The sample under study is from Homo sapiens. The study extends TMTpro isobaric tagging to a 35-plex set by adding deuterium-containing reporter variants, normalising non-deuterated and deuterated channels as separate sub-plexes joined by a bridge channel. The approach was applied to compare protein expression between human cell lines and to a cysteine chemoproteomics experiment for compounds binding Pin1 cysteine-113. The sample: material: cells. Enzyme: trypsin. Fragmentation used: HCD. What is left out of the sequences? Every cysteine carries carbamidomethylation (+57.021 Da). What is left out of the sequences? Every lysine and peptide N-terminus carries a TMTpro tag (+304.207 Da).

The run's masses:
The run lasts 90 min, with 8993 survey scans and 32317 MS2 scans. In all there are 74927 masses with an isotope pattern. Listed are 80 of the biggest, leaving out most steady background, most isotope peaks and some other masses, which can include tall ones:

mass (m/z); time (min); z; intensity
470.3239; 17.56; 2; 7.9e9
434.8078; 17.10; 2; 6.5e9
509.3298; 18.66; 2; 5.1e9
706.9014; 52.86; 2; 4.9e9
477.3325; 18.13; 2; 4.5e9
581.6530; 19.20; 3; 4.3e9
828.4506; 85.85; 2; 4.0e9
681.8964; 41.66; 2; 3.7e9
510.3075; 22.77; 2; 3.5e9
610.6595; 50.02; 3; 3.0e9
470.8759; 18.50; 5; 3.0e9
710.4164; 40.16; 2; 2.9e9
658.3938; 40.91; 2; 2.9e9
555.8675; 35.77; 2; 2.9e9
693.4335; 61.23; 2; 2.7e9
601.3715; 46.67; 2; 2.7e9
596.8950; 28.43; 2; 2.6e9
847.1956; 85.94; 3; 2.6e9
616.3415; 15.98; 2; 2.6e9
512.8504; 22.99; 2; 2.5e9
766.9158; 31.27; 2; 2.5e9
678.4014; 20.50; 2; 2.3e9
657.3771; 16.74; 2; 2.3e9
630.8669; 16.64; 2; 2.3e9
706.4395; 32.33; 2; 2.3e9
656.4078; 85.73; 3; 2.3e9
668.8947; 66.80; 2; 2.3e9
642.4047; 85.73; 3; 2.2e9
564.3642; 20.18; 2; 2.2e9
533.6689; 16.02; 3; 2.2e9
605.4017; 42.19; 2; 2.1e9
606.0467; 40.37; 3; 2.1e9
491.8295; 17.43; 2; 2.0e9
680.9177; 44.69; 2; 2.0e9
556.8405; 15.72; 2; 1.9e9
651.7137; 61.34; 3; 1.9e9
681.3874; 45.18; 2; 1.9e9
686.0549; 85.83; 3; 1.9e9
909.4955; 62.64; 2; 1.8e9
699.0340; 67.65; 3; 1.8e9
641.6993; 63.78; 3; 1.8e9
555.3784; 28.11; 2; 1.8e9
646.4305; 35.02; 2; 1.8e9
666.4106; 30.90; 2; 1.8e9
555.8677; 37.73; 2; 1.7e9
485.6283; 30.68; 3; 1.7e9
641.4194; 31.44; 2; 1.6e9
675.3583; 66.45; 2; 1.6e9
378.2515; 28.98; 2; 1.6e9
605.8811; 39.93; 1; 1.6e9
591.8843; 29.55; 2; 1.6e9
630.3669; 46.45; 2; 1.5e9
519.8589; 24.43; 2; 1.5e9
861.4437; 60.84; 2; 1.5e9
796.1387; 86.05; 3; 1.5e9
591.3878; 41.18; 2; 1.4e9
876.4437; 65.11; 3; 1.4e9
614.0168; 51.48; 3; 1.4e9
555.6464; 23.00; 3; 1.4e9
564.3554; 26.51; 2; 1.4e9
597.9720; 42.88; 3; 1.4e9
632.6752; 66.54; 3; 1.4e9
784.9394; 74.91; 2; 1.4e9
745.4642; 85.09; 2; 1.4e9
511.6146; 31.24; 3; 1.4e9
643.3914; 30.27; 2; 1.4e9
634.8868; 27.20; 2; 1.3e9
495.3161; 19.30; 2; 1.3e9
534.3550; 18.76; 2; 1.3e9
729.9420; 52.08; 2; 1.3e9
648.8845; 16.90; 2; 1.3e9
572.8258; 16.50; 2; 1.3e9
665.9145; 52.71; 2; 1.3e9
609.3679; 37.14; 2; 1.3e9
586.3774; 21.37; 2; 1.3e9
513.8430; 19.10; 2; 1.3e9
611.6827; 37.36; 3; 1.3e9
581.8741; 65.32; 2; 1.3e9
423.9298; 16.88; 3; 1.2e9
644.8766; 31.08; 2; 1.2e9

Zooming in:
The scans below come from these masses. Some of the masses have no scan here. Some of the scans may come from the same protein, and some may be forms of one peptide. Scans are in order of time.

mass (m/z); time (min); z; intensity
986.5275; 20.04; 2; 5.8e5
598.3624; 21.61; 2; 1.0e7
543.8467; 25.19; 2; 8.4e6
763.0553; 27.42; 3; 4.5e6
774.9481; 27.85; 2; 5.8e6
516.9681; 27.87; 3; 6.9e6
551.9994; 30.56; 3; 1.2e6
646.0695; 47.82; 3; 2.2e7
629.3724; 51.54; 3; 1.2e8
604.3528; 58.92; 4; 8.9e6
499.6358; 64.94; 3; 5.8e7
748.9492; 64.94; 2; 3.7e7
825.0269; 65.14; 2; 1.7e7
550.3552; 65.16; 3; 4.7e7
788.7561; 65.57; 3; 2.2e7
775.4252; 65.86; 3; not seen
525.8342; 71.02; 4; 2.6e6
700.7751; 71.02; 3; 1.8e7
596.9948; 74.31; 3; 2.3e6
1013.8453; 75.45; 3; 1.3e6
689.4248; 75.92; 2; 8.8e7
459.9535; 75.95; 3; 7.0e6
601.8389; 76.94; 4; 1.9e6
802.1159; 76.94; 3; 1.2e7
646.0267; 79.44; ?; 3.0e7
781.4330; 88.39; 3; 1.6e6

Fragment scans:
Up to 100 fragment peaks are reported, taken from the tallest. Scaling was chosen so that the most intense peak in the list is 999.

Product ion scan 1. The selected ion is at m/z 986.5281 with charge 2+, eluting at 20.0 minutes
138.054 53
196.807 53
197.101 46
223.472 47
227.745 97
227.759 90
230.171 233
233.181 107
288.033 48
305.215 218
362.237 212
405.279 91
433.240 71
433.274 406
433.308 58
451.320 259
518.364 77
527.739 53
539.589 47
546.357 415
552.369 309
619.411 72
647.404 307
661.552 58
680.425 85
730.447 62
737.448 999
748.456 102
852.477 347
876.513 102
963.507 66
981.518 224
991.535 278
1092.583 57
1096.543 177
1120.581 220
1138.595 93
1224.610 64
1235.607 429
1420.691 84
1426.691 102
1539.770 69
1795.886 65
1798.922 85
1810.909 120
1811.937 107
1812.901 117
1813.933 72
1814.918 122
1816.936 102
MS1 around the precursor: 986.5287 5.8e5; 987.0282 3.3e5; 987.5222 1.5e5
Fragment matches: 305.22 = tag ion | 362.24 = b1 | 405.28 = a2 | 433.27 = b2 | 433.31 = y1-H2O | 451.32 = y1 | 518.36 = a3 | 546.36 = b3 | 552.37 = y2 | 619.41 = a4 | 647.40 = b4 | 680.43 = y3 | 730.45 = b5-H2O | 737.45 = y4 | 748.46 = b5 | 852.48 = y5 | 876.51 = b6 | 963.51 = y6-H2O | 981.52 = y6 | 991.54 = b7 | 1092.58 = a8 | 1096.54 = y7 | 1120.58 = b8 | 1224.61 = y8 | 1235.61 = b9 | 1420.69 = b11 | 1426.69 = y10 | 1539.77 = y11
ID: GALTTQDEN[Deamidated]GQTK
Probability correct: 99%

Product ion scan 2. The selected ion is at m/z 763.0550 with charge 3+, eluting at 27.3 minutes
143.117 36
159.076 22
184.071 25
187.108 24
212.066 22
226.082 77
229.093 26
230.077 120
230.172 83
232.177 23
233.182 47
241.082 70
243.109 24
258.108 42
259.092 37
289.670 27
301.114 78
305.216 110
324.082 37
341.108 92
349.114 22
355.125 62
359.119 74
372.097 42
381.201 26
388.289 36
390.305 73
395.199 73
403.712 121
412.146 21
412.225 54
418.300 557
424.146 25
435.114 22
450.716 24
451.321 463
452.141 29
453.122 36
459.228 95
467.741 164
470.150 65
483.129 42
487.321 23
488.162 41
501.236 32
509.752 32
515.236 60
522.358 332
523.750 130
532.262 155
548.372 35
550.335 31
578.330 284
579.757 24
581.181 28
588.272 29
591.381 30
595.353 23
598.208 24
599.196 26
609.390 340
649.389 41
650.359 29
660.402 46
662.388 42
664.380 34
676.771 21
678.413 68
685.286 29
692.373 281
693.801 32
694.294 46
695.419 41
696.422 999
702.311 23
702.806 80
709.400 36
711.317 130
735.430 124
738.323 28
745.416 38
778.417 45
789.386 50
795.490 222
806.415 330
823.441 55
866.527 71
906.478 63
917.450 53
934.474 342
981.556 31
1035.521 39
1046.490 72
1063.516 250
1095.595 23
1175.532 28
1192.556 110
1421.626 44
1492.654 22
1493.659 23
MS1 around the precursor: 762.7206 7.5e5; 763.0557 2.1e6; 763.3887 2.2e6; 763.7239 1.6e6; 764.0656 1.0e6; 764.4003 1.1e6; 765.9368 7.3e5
Fragment matches: 159.08 = internal SA | 187.11 = internal VS | 229.09 = internal NN | 230.08 = internal ND | 241.08 = internal EE-H2O | 243.11 = internal NQ | 258.11 = internal QE | 259.09 = internal EE | 301.11 = internal NDA | 305.22 = tag ion | 341.11 = internal END-H2O | 359.12 = internal END | 390.31 = a1 | 418.30 = b1 | 451.32 = y1 | 488.16 = internal EEND | 522.36 = y2 | 550.34 = a2 | 578.33 = b2 | 591.38 = y3-H2O | 609.39 = y3 | 664.38 = a3 | 678.41 = y4-H2O | 692.37 = b3 | 696.42 = y4 | 778.42 = a4 | 789.39 = b4-NH3 | 795.49 = y5 | 806.42 = b4 | 866.53 = y6 | 906.48 = a5 | 917.45 = b5-NH3 | 934.47 = b5 | 981.56 = y7 | 1035.52 = a6 | 1046.49 = b6-NH3 | 1063.52 = b6 | 1095.60 = y8 | 1175.53 = b7-NH3 | 1192.56 = b7 | 1421.63 = b9 | 1492.65 = b10 | 1493.66 = b10 isotope
ID: LCNNQEENDAVSSAK
Probability correct: 99%

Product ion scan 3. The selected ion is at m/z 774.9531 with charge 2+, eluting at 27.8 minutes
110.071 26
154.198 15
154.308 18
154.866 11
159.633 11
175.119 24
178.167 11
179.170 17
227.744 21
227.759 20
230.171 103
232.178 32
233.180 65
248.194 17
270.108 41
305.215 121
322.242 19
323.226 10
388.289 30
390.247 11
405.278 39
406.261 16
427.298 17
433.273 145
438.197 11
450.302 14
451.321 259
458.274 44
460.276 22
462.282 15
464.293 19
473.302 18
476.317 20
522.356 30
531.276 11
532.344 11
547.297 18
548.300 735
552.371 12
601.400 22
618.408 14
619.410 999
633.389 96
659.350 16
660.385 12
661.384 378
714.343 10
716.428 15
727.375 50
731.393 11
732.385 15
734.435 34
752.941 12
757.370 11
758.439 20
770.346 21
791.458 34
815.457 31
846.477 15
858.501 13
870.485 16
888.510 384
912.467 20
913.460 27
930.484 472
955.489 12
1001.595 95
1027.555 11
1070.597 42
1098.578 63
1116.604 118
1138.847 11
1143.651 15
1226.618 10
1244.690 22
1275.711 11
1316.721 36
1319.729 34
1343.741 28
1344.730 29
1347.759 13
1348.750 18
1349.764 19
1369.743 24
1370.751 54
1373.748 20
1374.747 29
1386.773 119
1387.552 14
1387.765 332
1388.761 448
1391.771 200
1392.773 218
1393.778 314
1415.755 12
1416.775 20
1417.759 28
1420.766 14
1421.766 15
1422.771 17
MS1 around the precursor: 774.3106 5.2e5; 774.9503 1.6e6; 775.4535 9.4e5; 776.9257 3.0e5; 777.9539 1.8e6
Fragment matches: 270.11 = internal PGD | 305.22 = tag ion | 405.28 = a1 | 433.27 = b1 | 438.20 = internal PGDPA | 451.32 = y1 | 522.36 = y2 | 531.28 = b2-NH3 | 548.30 = b2 | 601.40 = y3-H2O | 619.41 = y3 | 633.39 = a3 | 661.38 = b3 | 716.43 = y4-H2O | 734.44 = y4 | 758.44 = b4 | 791.46 = y5 | 815.46 = b5 | 888.51 = y6 | 912.47 = b6-H2O | 913.46 = b6-NH3 | 930.48 = b6 | 1001.60 = y7 | 1098.58 = b8
ID: QDLPGDPAK
Probability correct: 90%

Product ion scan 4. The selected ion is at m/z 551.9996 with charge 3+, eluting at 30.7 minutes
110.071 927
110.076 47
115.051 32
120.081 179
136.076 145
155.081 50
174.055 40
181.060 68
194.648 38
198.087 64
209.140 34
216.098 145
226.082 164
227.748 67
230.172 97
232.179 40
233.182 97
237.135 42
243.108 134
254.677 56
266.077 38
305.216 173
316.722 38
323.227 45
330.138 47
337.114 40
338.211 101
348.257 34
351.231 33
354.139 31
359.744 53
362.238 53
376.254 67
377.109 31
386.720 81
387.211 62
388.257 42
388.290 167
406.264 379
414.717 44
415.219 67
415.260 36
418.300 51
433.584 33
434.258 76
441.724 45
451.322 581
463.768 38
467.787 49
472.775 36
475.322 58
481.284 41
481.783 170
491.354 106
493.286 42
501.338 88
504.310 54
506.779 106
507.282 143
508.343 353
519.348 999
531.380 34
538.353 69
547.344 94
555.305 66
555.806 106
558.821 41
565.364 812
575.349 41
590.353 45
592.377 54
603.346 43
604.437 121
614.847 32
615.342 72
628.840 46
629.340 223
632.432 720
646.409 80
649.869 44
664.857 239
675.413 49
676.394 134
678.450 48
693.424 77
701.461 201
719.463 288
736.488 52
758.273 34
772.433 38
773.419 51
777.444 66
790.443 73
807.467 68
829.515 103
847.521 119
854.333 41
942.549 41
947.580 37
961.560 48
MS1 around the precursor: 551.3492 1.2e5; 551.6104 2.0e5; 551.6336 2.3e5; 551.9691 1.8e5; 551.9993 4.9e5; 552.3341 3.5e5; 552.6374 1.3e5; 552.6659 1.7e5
Fragment matches: 115.05 = internal GG | 198.09 = internal SQ-H2O | 216.10 = internal SQ | 243.11 = internal QN | 254.68 = y2^2 | 305.22 = tag ion | 406.26 = b1 | 451.32 = y1 | 491.35 = a2 | 501.34 = b2-H2O | 508.34 = y2 | 519.35 = b2 | 565.36 = y3 | 604.44 = a3 | 632.43 = b3 | 675.41 = y4-H2O | 676.39 = y4-NH3 | 693.42 = y4 | 719.46 = b4 | 790.44 = y5-NH3 | 807.47 = y5 | 829.52 = b5-H2O | 847.52 = b5 | 961.56 = b6
ID: TLLSQNQGGK
Probability correct: 99%

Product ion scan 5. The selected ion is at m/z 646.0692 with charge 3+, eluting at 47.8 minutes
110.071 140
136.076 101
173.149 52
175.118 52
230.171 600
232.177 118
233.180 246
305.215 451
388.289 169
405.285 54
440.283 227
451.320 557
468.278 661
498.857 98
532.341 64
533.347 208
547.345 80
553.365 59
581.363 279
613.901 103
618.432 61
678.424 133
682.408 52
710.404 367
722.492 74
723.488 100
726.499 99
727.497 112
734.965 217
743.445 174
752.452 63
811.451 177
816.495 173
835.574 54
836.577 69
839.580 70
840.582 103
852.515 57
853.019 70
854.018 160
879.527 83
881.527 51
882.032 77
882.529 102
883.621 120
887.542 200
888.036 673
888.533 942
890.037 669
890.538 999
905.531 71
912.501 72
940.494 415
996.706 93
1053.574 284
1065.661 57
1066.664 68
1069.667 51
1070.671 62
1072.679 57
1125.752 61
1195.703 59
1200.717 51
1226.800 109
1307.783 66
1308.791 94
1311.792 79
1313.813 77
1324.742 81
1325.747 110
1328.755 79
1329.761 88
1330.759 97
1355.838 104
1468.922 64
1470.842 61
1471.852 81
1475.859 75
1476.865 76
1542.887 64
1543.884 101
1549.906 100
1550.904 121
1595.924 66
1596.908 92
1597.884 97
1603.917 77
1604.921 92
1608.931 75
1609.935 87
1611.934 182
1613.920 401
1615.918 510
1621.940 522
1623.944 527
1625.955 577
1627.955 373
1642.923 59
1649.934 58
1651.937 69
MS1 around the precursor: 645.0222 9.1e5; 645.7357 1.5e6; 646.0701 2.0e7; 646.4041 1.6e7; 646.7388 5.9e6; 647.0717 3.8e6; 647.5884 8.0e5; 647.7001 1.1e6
Fragment matches: 136.08 = Imm-Y | 305.22 = tag ion | 440.28 = a1 | 451.32 = y1 | 468.28 = b1 | 498.86 = y3^2 | 553.37 = a2 | 581.36 = b2 | 613.90 = y5^2 | 678.42 = y6^2 | 682.41 = a3 | 710.40 = b3 | 734.97 = y7^2 | 743.45 = b7^2 | 811.45 = b4 | 883.62 = y2 | 912.50 = a5 | 940.49 = b5 | 996.71 = y3 | 1053.57 = b6 | 1125.75 = y4 | 1226.80 = y5 | 1355.84 = y6 | 1468.92 = y7
ID: YIETELKK
Probability correct: 99%

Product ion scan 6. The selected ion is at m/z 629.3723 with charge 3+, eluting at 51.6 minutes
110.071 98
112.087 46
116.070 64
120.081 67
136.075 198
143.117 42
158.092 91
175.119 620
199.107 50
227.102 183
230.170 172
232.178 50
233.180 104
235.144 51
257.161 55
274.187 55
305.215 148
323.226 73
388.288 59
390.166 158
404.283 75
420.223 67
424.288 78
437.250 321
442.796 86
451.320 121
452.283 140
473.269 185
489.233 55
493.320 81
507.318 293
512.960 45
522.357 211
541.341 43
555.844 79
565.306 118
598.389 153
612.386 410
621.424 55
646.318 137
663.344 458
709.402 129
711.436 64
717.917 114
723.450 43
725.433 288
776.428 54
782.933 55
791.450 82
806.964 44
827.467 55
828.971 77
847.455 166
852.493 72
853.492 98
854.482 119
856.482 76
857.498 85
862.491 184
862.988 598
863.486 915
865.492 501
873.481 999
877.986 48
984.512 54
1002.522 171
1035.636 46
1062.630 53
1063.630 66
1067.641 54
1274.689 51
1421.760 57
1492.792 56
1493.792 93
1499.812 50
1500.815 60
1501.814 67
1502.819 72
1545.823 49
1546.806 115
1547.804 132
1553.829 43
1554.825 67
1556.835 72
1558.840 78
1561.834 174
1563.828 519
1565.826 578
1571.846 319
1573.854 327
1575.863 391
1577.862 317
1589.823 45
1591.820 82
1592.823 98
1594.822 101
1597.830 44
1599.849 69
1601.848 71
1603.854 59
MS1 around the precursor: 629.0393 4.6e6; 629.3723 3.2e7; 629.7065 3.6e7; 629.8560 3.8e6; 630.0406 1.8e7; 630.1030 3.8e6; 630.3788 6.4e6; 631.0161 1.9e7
Fragment matches: 112.09 = Imm-R-NH3 | 120.08 = Imm-F | 136.08 = Imm-Y | 158.09 = y1-NH3 | 175.12 = y1 | 257.16 = y2-NH3 | 274.19 = y2 | 305.22 = tag ion | 390.17 = internal PEY | 420.22 = y3-NH3 | 424.29 = a1 | 437.25 = y3 | 442.80 = b2^2 | 452.28 = b1 | 489.23 = internal PEYV | 507.32 = b3^2 | 555.84 = b4^2 | 612.39 = b5^2 | 646.32 = y5-NH3 | 663.34 = y5 | 709.40 = y9-NH3^2 | 717.92 = y9^2 | 725.43 = b7^2 | 776.43 = y6 | 806.96 = b8^2 | 873.48 = y7 | 984.51 = y8-H2O | 1002.52 = y8
ID: FKEPLPEYVR
Probability correct: 99%

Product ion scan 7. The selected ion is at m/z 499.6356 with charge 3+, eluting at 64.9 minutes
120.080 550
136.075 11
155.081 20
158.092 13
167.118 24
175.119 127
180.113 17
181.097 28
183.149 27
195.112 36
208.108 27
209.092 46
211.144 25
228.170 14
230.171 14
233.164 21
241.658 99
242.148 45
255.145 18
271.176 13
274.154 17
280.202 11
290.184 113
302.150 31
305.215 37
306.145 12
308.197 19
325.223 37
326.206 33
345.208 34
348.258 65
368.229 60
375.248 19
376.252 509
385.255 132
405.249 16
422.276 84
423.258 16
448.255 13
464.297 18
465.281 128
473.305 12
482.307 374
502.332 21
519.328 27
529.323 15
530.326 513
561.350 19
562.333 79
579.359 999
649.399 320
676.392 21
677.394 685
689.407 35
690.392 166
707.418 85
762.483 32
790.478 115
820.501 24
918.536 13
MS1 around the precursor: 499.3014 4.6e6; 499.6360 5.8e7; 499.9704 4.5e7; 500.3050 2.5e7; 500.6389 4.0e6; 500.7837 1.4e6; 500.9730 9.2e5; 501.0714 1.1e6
Fragment matches: 120.08 = Imm-F | 155.08 = internal PG | 158.09 = y1-NH3 | 167.12 = internal PP-CO | 175.12 = y1 | 183.15 = internal PL-CO | 195.11 = internal PP | 211.14 = internal PL | 241.66 = y4^2 | 242.15 = internal LQ | 271.18 = y2-NH3 | 290.18 = y5^2 | 302.15 = internal PGF | 305.22 = tag ion | 308.20 = internal PPL | 348.26 = a1 | 368.23 = y3-NH3 | 376.25 = b1 | 385.26 = y3 | 405.25 = internal PPPL | 464.30 = y4-H2O | 465.28 = y4-NH3 | 473.31 = b2 | 482.31 = y4 | 502.33 = a3 | 530.33 = b3 | 562.33 = y5-NH3 | 579.36 = y5 | 649.40 = a4 | 677.39 = b4 | 690.39 = y6-NH3 | 707.42 = y6 | 762.48 = a5 | 790.48 = b5 | 820.50 = y7 | 918.54 = b6
ID: APGFLQPPPLR
Probability correct: 99%

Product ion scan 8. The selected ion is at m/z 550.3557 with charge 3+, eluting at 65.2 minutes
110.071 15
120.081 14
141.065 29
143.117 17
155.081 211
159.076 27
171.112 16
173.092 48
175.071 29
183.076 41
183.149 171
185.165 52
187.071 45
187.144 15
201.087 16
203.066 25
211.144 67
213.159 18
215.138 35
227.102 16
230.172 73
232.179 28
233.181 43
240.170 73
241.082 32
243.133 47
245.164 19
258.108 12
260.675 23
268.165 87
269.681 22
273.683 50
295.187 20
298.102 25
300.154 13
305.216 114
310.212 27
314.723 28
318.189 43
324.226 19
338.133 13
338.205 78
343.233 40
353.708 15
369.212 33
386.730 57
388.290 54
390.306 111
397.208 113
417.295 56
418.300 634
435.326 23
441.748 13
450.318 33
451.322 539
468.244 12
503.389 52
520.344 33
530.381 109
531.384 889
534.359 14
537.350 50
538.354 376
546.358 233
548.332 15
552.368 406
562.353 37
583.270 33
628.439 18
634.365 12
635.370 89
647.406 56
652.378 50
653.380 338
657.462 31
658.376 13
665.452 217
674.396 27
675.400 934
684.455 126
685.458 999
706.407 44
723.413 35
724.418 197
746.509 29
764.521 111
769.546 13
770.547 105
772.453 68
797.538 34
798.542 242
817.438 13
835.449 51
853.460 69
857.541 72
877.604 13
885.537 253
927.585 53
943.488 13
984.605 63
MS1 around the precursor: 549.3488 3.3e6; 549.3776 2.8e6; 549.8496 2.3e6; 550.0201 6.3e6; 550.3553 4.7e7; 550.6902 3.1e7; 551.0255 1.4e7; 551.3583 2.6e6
Fragment matches: 305.22 = tag ion | 310.21 = internal PIV | 324.23 = y3-H2O^2 | 390.31 = a1 | 418.30 = b1 | 451.32 = y1 | 468.24 = internal QEPI | 534.36 = y2-H2O | 546.36 = b2 | 552.37 = y2 | 647.41 = a3 | 658.38 = b3-NH3 | 665.45 = y3 | 675.40 = b3 | 746.51 = y4-H2O | 764.52 = y4 | 772.45 = b4 | 857.54 = a5 | 877.60 = y5 | 885.54 = b5 | 984.61 = b6
ID: LQEPIVLTK
Probability correct: 99%

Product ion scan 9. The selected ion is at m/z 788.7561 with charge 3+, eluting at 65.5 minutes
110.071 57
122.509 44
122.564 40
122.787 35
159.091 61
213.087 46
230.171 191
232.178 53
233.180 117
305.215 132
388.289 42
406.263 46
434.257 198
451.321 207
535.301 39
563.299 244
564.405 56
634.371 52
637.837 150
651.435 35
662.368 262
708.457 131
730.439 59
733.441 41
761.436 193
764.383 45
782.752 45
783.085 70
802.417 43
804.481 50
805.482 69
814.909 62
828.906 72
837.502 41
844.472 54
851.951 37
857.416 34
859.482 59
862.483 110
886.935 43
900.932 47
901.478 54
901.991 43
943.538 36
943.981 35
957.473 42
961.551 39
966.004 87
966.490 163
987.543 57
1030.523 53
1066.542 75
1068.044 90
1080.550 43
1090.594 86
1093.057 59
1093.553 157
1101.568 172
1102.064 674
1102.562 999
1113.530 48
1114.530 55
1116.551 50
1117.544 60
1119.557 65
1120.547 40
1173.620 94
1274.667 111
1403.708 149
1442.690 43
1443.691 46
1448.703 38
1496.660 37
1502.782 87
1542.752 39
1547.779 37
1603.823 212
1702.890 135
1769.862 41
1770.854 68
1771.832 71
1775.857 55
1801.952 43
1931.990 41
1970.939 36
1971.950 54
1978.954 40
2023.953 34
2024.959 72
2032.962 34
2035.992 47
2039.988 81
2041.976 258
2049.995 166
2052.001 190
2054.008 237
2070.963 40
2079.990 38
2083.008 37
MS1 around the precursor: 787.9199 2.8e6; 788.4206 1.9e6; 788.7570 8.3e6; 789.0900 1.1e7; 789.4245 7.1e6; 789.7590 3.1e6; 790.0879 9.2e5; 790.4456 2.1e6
Fragment matches: 159.09 = Imm-W | 305.22 = tag ion | 406.26 = a1 | 434.26 = b1 | 451.32 = y1 | 535.30 = a2 | 563.30 = b2 | 564.41 = y2 | 634.37 = a3 | 637.84 = y8^2 | 651.44 = y3 | 662.37 = b3 | 708.46 = y4 | 733.44 = a4 | 761.44 = b4 | 782.75 = precursor-H2O^3 | 783.09 = precursor-NH3^3 | 802.42 = y11^2 | 844.47 = b5-H2O | 851.95 = y12^2 | 859.48 = y5 | 862.48 = b5 | 901.48 = y13^2 | 943.54 = b6-H2O | 961.55 = b6 | 966.00 = y14^2 | 987.54 = y6 | 1090.59 = b7 | 1173.62 = y7 | 1274.67 = y8 | 1403.71 = y9 | 1502.78 = y10 | 1603.82 = y11 | 1702.89 = y12 | 1801.95 = y13
ID: EEVVTVETWQEGSLK with a sodium ion in place of a proton (+21.982 Da); the site is not settled
Probability correct: 90%

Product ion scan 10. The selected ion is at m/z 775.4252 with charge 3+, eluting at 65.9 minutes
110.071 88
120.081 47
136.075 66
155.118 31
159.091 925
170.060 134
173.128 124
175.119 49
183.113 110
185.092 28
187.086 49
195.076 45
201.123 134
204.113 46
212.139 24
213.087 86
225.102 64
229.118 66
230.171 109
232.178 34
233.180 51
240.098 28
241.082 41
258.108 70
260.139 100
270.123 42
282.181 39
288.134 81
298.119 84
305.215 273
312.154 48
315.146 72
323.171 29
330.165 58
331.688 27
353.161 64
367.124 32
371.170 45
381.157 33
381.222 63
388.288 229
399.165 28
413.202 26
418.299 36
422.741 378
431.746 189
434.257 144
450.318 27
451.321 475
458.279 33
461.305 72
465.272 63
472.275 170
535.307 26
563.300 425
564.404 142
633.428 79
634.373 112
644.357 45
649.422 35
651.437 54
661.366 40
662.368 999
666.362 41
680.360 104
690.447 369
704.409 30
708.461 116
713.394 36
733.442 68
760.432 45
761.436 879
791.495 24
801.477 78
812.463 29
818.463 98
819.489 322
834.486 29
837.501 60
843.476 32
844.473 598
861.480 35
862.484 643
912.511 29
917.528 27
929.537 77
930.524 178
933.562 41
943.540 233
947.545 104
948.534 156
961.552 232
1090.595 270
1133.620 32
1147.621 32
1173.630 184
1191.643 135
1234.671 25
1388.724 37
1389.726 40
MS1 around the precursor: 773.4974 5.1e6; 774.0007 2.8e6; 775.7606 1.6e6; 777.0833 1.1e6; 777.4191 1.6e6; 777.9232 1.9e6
Fragment matches: none made
ID: no confident match

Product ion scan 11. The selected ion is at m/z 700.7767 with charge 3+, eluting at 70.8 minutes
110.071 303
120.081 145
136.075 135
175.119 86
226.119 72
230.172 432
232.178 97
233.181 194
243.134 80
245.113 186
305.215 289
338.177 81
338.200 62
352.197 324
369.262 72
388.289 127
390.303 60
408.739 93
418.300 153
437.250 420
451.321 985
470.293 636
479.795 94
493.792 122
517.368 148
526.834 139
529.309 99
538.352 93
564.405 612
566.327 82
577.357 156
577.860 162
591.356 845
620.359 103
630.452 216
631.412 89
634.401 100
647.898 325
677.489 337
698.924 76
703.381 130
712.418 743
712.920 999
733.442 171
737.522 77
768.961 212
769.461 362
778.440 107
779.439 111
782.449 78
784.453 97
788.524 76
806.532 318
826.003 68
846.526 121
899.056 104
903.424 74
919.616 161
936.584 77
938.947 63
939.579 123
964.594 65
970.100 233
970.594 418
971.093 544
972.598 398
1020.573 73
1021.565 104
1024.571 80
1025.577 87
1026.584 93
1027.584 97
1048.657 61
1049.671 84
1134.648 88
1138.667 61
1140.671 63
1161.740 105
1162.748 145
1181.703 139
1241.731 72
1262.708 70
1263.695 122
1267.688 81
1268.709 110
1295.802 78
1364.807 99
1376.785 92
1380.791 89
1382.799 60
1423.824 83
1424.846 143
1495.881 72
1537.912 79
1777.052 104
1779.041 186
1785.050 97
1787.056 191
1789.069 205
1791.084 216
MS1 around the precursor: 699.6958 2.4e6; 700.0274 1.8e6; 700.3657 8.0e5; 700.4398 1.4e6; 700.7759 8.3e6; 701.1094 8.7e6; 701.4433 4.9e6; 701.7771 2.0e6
Fragment matches: 305.22 = tag ion | 369.26 = b1^2 | 451.32 = y1 | 470.29 = b3^2 | 526.83 = b4^2 | 564.41 = y2 | 591.36 = b5^2 | 647.90 = b6^2 | 677.49 = y3 | 712.42 = b7^2 | 712.92 = b7^2 isotope | 737.52 = b1 | 768.96 = b8^2 | 769.46 = b8^2 isotope | 788.52 = y4-H2O | 806.53 = y4 | 919.62 = y5 | 939.58 = b3 | 1048.66 = y6 | 1161.74 = y7 | 1162.75 = y7 isotope | 1181.70 = b5 | 1423.82 = b7
ID: KSDLEIELLK
Probability correct: 99%

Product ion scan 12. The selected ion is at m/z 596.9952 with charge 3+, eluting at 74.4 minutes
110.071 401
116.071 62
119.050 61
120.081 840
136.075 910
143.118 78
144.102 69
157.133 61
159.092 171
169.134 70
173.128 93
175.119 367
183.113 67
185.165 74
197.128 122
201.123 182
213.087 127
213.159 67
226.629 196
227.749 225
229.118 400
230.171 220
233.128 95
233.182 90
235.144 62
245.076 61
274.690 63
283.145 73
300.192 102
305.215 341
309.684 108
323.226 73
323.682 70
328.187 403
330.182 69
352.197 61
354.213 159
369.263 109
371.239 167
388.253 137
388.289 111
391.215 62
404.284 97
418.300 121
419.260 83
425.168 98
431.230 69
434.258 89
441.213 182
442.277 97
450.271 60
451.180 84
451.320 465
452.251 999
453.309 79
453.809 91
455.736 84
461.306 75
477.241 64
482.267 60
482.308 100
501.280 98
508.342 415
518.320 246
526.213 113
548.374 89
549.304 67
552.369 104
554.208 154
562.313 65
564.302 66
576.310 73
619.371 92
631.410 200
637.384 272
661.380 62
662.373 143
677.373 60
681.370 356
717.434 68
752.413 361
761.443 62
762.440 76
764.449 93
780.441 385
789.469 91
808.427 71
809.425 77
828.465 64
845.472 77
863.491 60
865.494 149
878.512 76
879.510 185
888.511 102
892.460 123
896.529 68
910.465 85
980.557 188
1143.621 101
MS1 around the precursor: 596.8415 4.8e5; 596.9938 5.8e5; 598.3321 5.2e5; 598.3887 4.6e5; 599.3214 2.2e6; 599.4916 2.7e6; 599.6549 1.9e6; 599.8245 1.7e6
Fragment matches: 120.08 = Imm-F | 136.08 = Imm-Y | 175.12 = y1 | 300.19 = internal TVV | 305.22 = tag ion | 354.21 = y3-NH3 | 371.24 = y3 | 452.25 = b1 | 482.27 = y8-NH3^2 | 501.28 = y4-NH3 | 549.30 = b2 | 681.37 = y5 | 780.44 = y6 | 809.43 = b4 | 879.51 = y7 | 892.46 = b5-H2O | 910.47 = b5 | 980.56 = y8 | 1143.62 = y9
ID: M[Oxidation]PPYTVVYFPVR
Probability correct: 99%

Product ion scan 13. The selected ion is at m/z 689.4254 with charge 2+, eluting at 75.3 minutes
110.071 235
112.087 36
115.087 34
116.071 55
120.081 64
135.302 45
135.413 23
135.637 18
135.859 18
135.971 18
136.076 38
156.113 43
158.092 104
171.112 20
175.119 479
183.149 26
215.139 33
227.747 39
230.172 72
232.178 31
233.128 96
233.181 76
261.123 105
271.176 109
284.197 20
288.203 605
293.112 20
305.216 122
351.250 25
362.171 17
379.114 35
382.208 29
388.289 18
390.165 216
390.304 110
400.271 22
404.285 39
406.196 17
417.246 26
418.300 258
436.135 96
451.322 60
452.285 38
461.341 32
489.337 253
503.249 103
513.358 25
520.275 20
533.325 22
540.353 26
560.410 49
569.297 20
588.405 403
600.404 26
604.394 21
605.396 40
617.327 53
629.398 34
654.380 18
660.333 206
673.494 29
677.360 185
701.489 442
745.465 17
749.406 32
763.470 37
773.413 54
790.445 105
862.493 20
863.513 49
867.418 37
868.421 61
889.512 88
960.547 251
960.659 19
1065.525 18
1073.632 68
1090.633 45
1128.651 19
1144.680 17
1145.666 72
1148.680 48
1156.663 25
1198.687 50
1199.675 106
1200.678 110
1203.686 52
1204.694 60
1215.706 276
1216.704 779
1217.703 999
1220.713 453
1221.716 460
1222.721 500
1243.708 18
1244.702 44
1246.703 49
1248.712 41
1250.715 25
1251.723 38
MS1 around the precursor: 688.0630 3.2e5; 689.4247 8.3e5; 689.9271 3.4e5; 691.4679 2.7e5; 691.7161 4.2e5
Fragment matches: 112.09 = Imm-R-NH3 | 136.08 = Imm-Y | 158.09 = y1-NH3 | 175.12 = y1 | 271.18 = y2-NH3 | 284.20 = internal AVL | 288.20 = y2 | 305.22 = tag ion | 390.17 = internal PYE | 390.30 = a1 | 406.20 = internal YEL | 417.25 = y3 | 418.30 = b1 | 461.34 = a2 | 489.34 = b2 | 503.25 = internal LPYE | 560.41 = a3 | 588.41 = b3 | 660.33 = y5-NH3 | 673.49 = a4 | 677.36 = y5 | 701.49 = b4 | 773.41 = y6-NH3 | 790.45 = y6 | 889.51 = y7 | 960.55 = y8 | 1090.63 = b7
ID: LAVLPYELR
Probability correct: 99%

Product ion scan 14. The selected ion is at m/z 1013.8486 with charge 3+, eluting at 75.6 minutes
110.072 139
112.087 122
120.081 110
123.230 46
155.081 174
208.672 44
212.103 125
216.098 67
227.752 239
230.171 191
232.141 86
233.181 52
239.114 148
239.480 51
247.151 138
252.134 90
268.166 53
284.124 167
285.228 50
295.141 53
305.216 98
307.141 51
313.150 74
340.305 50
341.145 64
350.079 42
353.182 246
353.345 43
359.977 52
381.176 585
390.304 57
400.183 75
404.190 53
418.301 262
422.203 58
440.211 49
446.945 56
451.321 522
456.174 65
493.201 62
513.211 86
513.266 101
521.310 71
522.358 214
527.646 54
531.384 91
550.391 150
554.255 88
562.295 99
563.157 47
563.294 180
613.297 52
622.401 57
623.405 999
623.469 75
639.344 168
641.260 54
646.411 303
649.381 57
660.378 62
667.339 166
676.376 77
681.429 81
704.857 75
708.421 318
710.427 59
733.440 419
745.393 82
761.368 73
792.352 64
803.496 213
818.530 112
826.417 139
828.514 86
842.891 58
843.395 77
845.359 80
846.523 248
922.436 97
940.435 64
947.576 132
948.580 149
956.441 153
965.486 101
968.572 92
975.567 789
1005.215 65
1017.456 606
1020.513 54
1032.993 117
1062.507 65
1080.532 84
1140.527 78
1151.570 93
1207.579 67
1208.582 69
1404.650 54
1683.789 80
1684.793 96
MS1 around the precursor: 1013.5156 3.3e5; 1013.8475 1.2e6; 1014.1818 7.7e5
Fragment matches: none made
ID: unknown

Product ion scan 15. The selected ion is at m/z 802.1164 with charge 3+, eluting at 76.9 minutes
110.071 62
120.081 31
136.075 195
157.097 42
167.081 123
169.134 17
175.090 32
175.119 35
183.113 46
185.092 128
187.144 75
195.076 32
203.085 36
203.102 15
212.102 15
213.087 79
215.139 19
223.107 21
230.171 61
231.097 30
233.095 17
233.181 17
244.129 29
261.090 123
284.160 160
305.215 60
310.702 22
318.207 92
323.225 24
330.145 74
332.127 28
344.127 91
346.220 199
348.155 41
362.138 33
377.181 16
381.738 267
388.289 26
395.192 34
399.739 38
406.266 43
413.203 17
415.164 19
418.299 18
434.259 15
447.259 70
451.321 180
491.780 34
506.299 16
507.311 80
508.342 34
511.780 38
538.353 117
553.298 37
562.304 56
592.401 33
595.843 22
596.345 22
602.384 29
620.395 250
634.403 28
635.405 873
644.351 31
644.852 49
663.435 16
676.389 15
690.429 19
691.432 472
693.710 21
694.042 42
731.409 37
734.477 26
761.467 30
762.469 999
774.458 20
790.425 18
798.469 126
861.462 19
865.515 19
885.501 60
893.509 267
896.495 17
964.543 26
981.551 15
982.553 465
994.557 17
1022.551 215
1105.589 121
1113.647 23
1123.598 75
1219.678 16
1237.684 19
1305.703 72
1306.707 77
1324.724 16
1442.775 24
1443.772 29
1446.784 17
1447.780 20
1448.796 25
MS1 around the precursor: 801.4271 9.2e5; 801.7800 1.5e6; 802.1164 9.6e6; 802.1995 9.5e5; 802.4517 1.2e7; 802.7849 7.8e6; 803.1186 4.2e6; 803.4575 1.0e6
Fragment matches: 136.08 = Imm-Y | 157.10 = internal PS-CO | 167.08 = internal PS-H2O | 175.09 = internal AM-CO | 185.09 = internal PS | 187.14 = internal TI-CO | 203.09 = internal AM | 203.10 = internal ET-CO | 213.09 = internal ET-H2O | 215.14 = internal TI | 231.10 = internal ET | 233.10 = internal ME-CO | 261.09 = internal ME | 284.16 = internal SVP | 305.22 = tag ion | 318.21 = y3^2 | 330.15 = internal PSY-H2O | 332.13 = internal AME | 344.13 = internal MET-H2O | 348.16 = internal PSY | 362.14 = internal MET | 399.74 = y4^2 | 406.27 = b1 | 451.32 = y1 | 491.78 = y6^2 | 507.31 = b2 | 538.35 = y2 | 592.40 = a3 | 602.38 = b3-H2O | 620.40 = b3 | 635.41 = y3 | 663.44 = a4 | 691.43 = b4 | 734.48 = a5 | 762.47 = b5 | 798.47 = y4 | 865.52 = a6 | 885.50 = y5 | 893.51 = b6 | 964.54 = y6-H2O | 982.55 = y6 | 994.56 = a7 | 1022.55 = b7 | 1105.59 = b8-H2O | 1123.60 = b8 | 1305.70 = b10-H2O | 1306.71 = b10-H2O isotope
ID: TTIAAMETISVPSYPSK
Probability correct: 99%

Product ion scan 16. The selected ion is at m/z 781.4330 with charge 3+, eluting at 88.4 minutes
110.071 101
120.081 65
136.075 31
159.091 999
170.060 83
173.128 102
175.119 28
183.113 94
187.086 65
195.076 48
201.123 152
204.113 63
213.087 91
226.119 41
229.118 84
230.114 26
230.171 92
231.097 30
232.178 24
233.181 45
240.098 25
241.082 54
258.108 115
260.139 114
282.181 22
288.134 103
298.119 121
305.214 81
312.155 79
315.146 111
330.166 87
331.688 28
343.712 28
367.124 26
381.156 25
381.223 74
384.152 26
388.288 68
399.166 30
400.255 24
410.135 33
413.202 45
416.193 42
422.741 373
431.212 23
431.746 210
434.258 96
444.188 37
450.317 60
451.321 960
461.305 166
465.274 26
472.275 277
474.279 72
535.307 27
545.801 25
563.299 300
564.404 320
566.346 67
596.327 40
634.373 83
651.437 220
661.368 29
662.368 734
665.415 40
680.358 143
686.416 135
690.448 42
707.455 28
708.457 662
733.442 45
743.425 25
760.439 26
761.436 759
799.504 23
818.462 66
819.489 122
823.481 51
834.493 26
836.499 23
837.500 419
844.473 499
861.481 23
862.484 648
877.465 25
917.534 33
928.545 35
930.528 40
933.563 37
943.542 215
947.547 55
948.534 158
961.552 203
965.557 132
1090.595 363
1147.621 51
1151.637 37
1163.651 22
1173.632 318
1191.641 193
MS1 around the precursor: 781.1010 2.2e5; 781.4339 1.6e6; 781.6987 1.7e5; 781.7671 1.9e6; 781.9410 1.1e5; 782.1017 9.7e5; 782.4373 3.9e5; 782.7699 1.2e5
Against scan 9, this peptide measures about 21.97 Da lighter. Recurring here: that scan's b4, b5, b6, b7, y1, y2, y3 and y4. Shifted by that mass: that scan's y5 to 837.50, y6 to 965.56, y7 to 1151.64.
Fragment matches: 159.09 = Imm-W | 173.13 = internal VT-CO | 183.11 = internal VT-H2O | 201.12 = internal VT | 213.09 = internal ET-H2O | 229.12 = internal EV | 230.11 = internal QE-CO | 231.10 = internal ET | 240.10 = internal QE-H2O | 258.11 = internal QE | 260.14 = internal TW-CO | 288.13 = internal TW | 305.21 = tag ion | 312.16 = internal TVE-H2O | 315.15 = internal WQ | 330.17 = internal TVE | 416.19 = internal TWQ | 431.21 = internal TVET | 434.26 = b1 | 444.19 = internal WQE | 451.32 = y1 | 474.28 = y6-H2O^2 | 535.31 = a2 | 563.30 = b2 | 564.40 = y2 | 634.37 = a3 | 651.44 = y3 | 662.37 = b3 | 690.45 = y4-H2O | 708.46 = y4 | 733.44 = a4 | 743.43 = b4-H2O | 761.44 = b4 | 819.49 = y5-H2O | 834.49 = a5 | 837.50 = y5 | 844.47 = b5-H2O | 862.48 = b5 | 933.56 = a6 | 943.54 = b6-H2O | 947.55 = y6-H2O | 948.53 = y6-NH3 | 961.55 = b6 | 965.56 = y6 | 1090.60 = b7 | 1151.64 = y7 | 1163.65 = a8 | 1173.63 = b8-H2O | 1191.64 = b8
ID: EEVVTVETWQEGSLK
Probability correct: 99%

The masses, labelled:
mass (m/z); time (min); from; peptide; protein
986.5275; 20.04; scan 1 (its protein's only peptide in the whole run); GALTTQDEN[Deamidated]GQTK; AKAP8L (rests on one peptide)
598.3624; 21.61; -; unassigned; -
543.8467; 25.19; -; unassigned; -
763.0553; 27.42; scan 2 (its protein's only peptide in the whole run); LCNNQEENDAVSSAK; C5orf22 (rests on one peptide)
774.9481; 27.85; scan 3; QDLPGDPAK; C2orf69
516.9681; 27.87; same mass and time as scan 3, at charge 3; QDLPGDPAK; C2orf69
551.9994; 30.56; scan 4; TLLSQNQGGK; GSTP1
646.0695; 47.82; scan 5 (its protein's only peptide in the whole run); YIETELKK; C9orf78 (rests on one peptide)
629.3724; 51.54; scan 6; FKEPLPEYVR; NOB1
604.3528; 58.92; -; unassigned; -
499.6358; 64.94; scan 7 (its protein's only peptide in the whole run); APGFLQPPPLR; PAIP1 (rests on one peptide)
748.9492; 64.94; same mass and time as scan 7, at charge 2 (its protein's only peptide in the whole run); APGFLQPPPLR; PAIP1 (rests on one peptide)
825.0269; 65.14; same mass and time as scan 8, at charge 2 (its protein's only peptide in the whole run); LQEPIVLTK; ARHGAP12 (rests on one peptide)
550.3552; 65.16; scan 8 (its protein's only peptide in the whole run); LQEPIVLTK; ARHGAP12 (rests on one peptide)
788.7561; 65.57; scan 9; EEVVTVETWQEGSLK with a sodium ion in place of a proton (+21.982 Da) (unlocalised); GSTP1
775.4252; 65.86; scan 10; unassigned; -
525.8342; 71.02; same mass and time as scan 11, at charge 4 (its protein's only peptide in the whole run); KSDLEIELLK; FAM107B (rests on one peptide)
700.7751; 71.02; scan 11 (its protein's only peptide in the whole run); KSDLEIELLK; FAM107B (rests on one peptide)
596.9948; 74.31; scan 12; M[Oxidation]PPYTVVYFPVR; GSTP1
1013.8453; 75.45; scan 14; unassigned; -
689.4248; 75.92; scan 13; LAVLPYELR; NOB1
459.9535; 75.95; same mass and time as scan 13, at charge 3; LAVLPYELR; NOB1
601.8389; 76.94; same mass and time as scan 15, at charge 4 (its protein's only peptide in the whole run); TTIAAMETISVPSYPSK; TP53BP2 (rests on one peptide)
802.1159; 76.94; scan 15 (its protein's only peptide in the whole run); TTIAAMETISVPSYPSK; TP53BP2 (rests on one peptide)
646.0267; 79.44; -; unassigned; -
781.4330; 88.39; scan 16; EEVVTVETWQEGSLK; GSTP1

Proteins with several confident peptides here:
- Scans 4, 9, 12 and 16: 3 peptides of Glutathione S-transferase P (GSTP1, P09211). These scans cover residues 1-12, 31-45 and 132-141 of its 210 residues.
- Scans 6 and 13: 2 peptides of RNA-binding protein NOB1 (NOB1, Q9ULX3). These scans cover residues 46-64 of its 412 residues.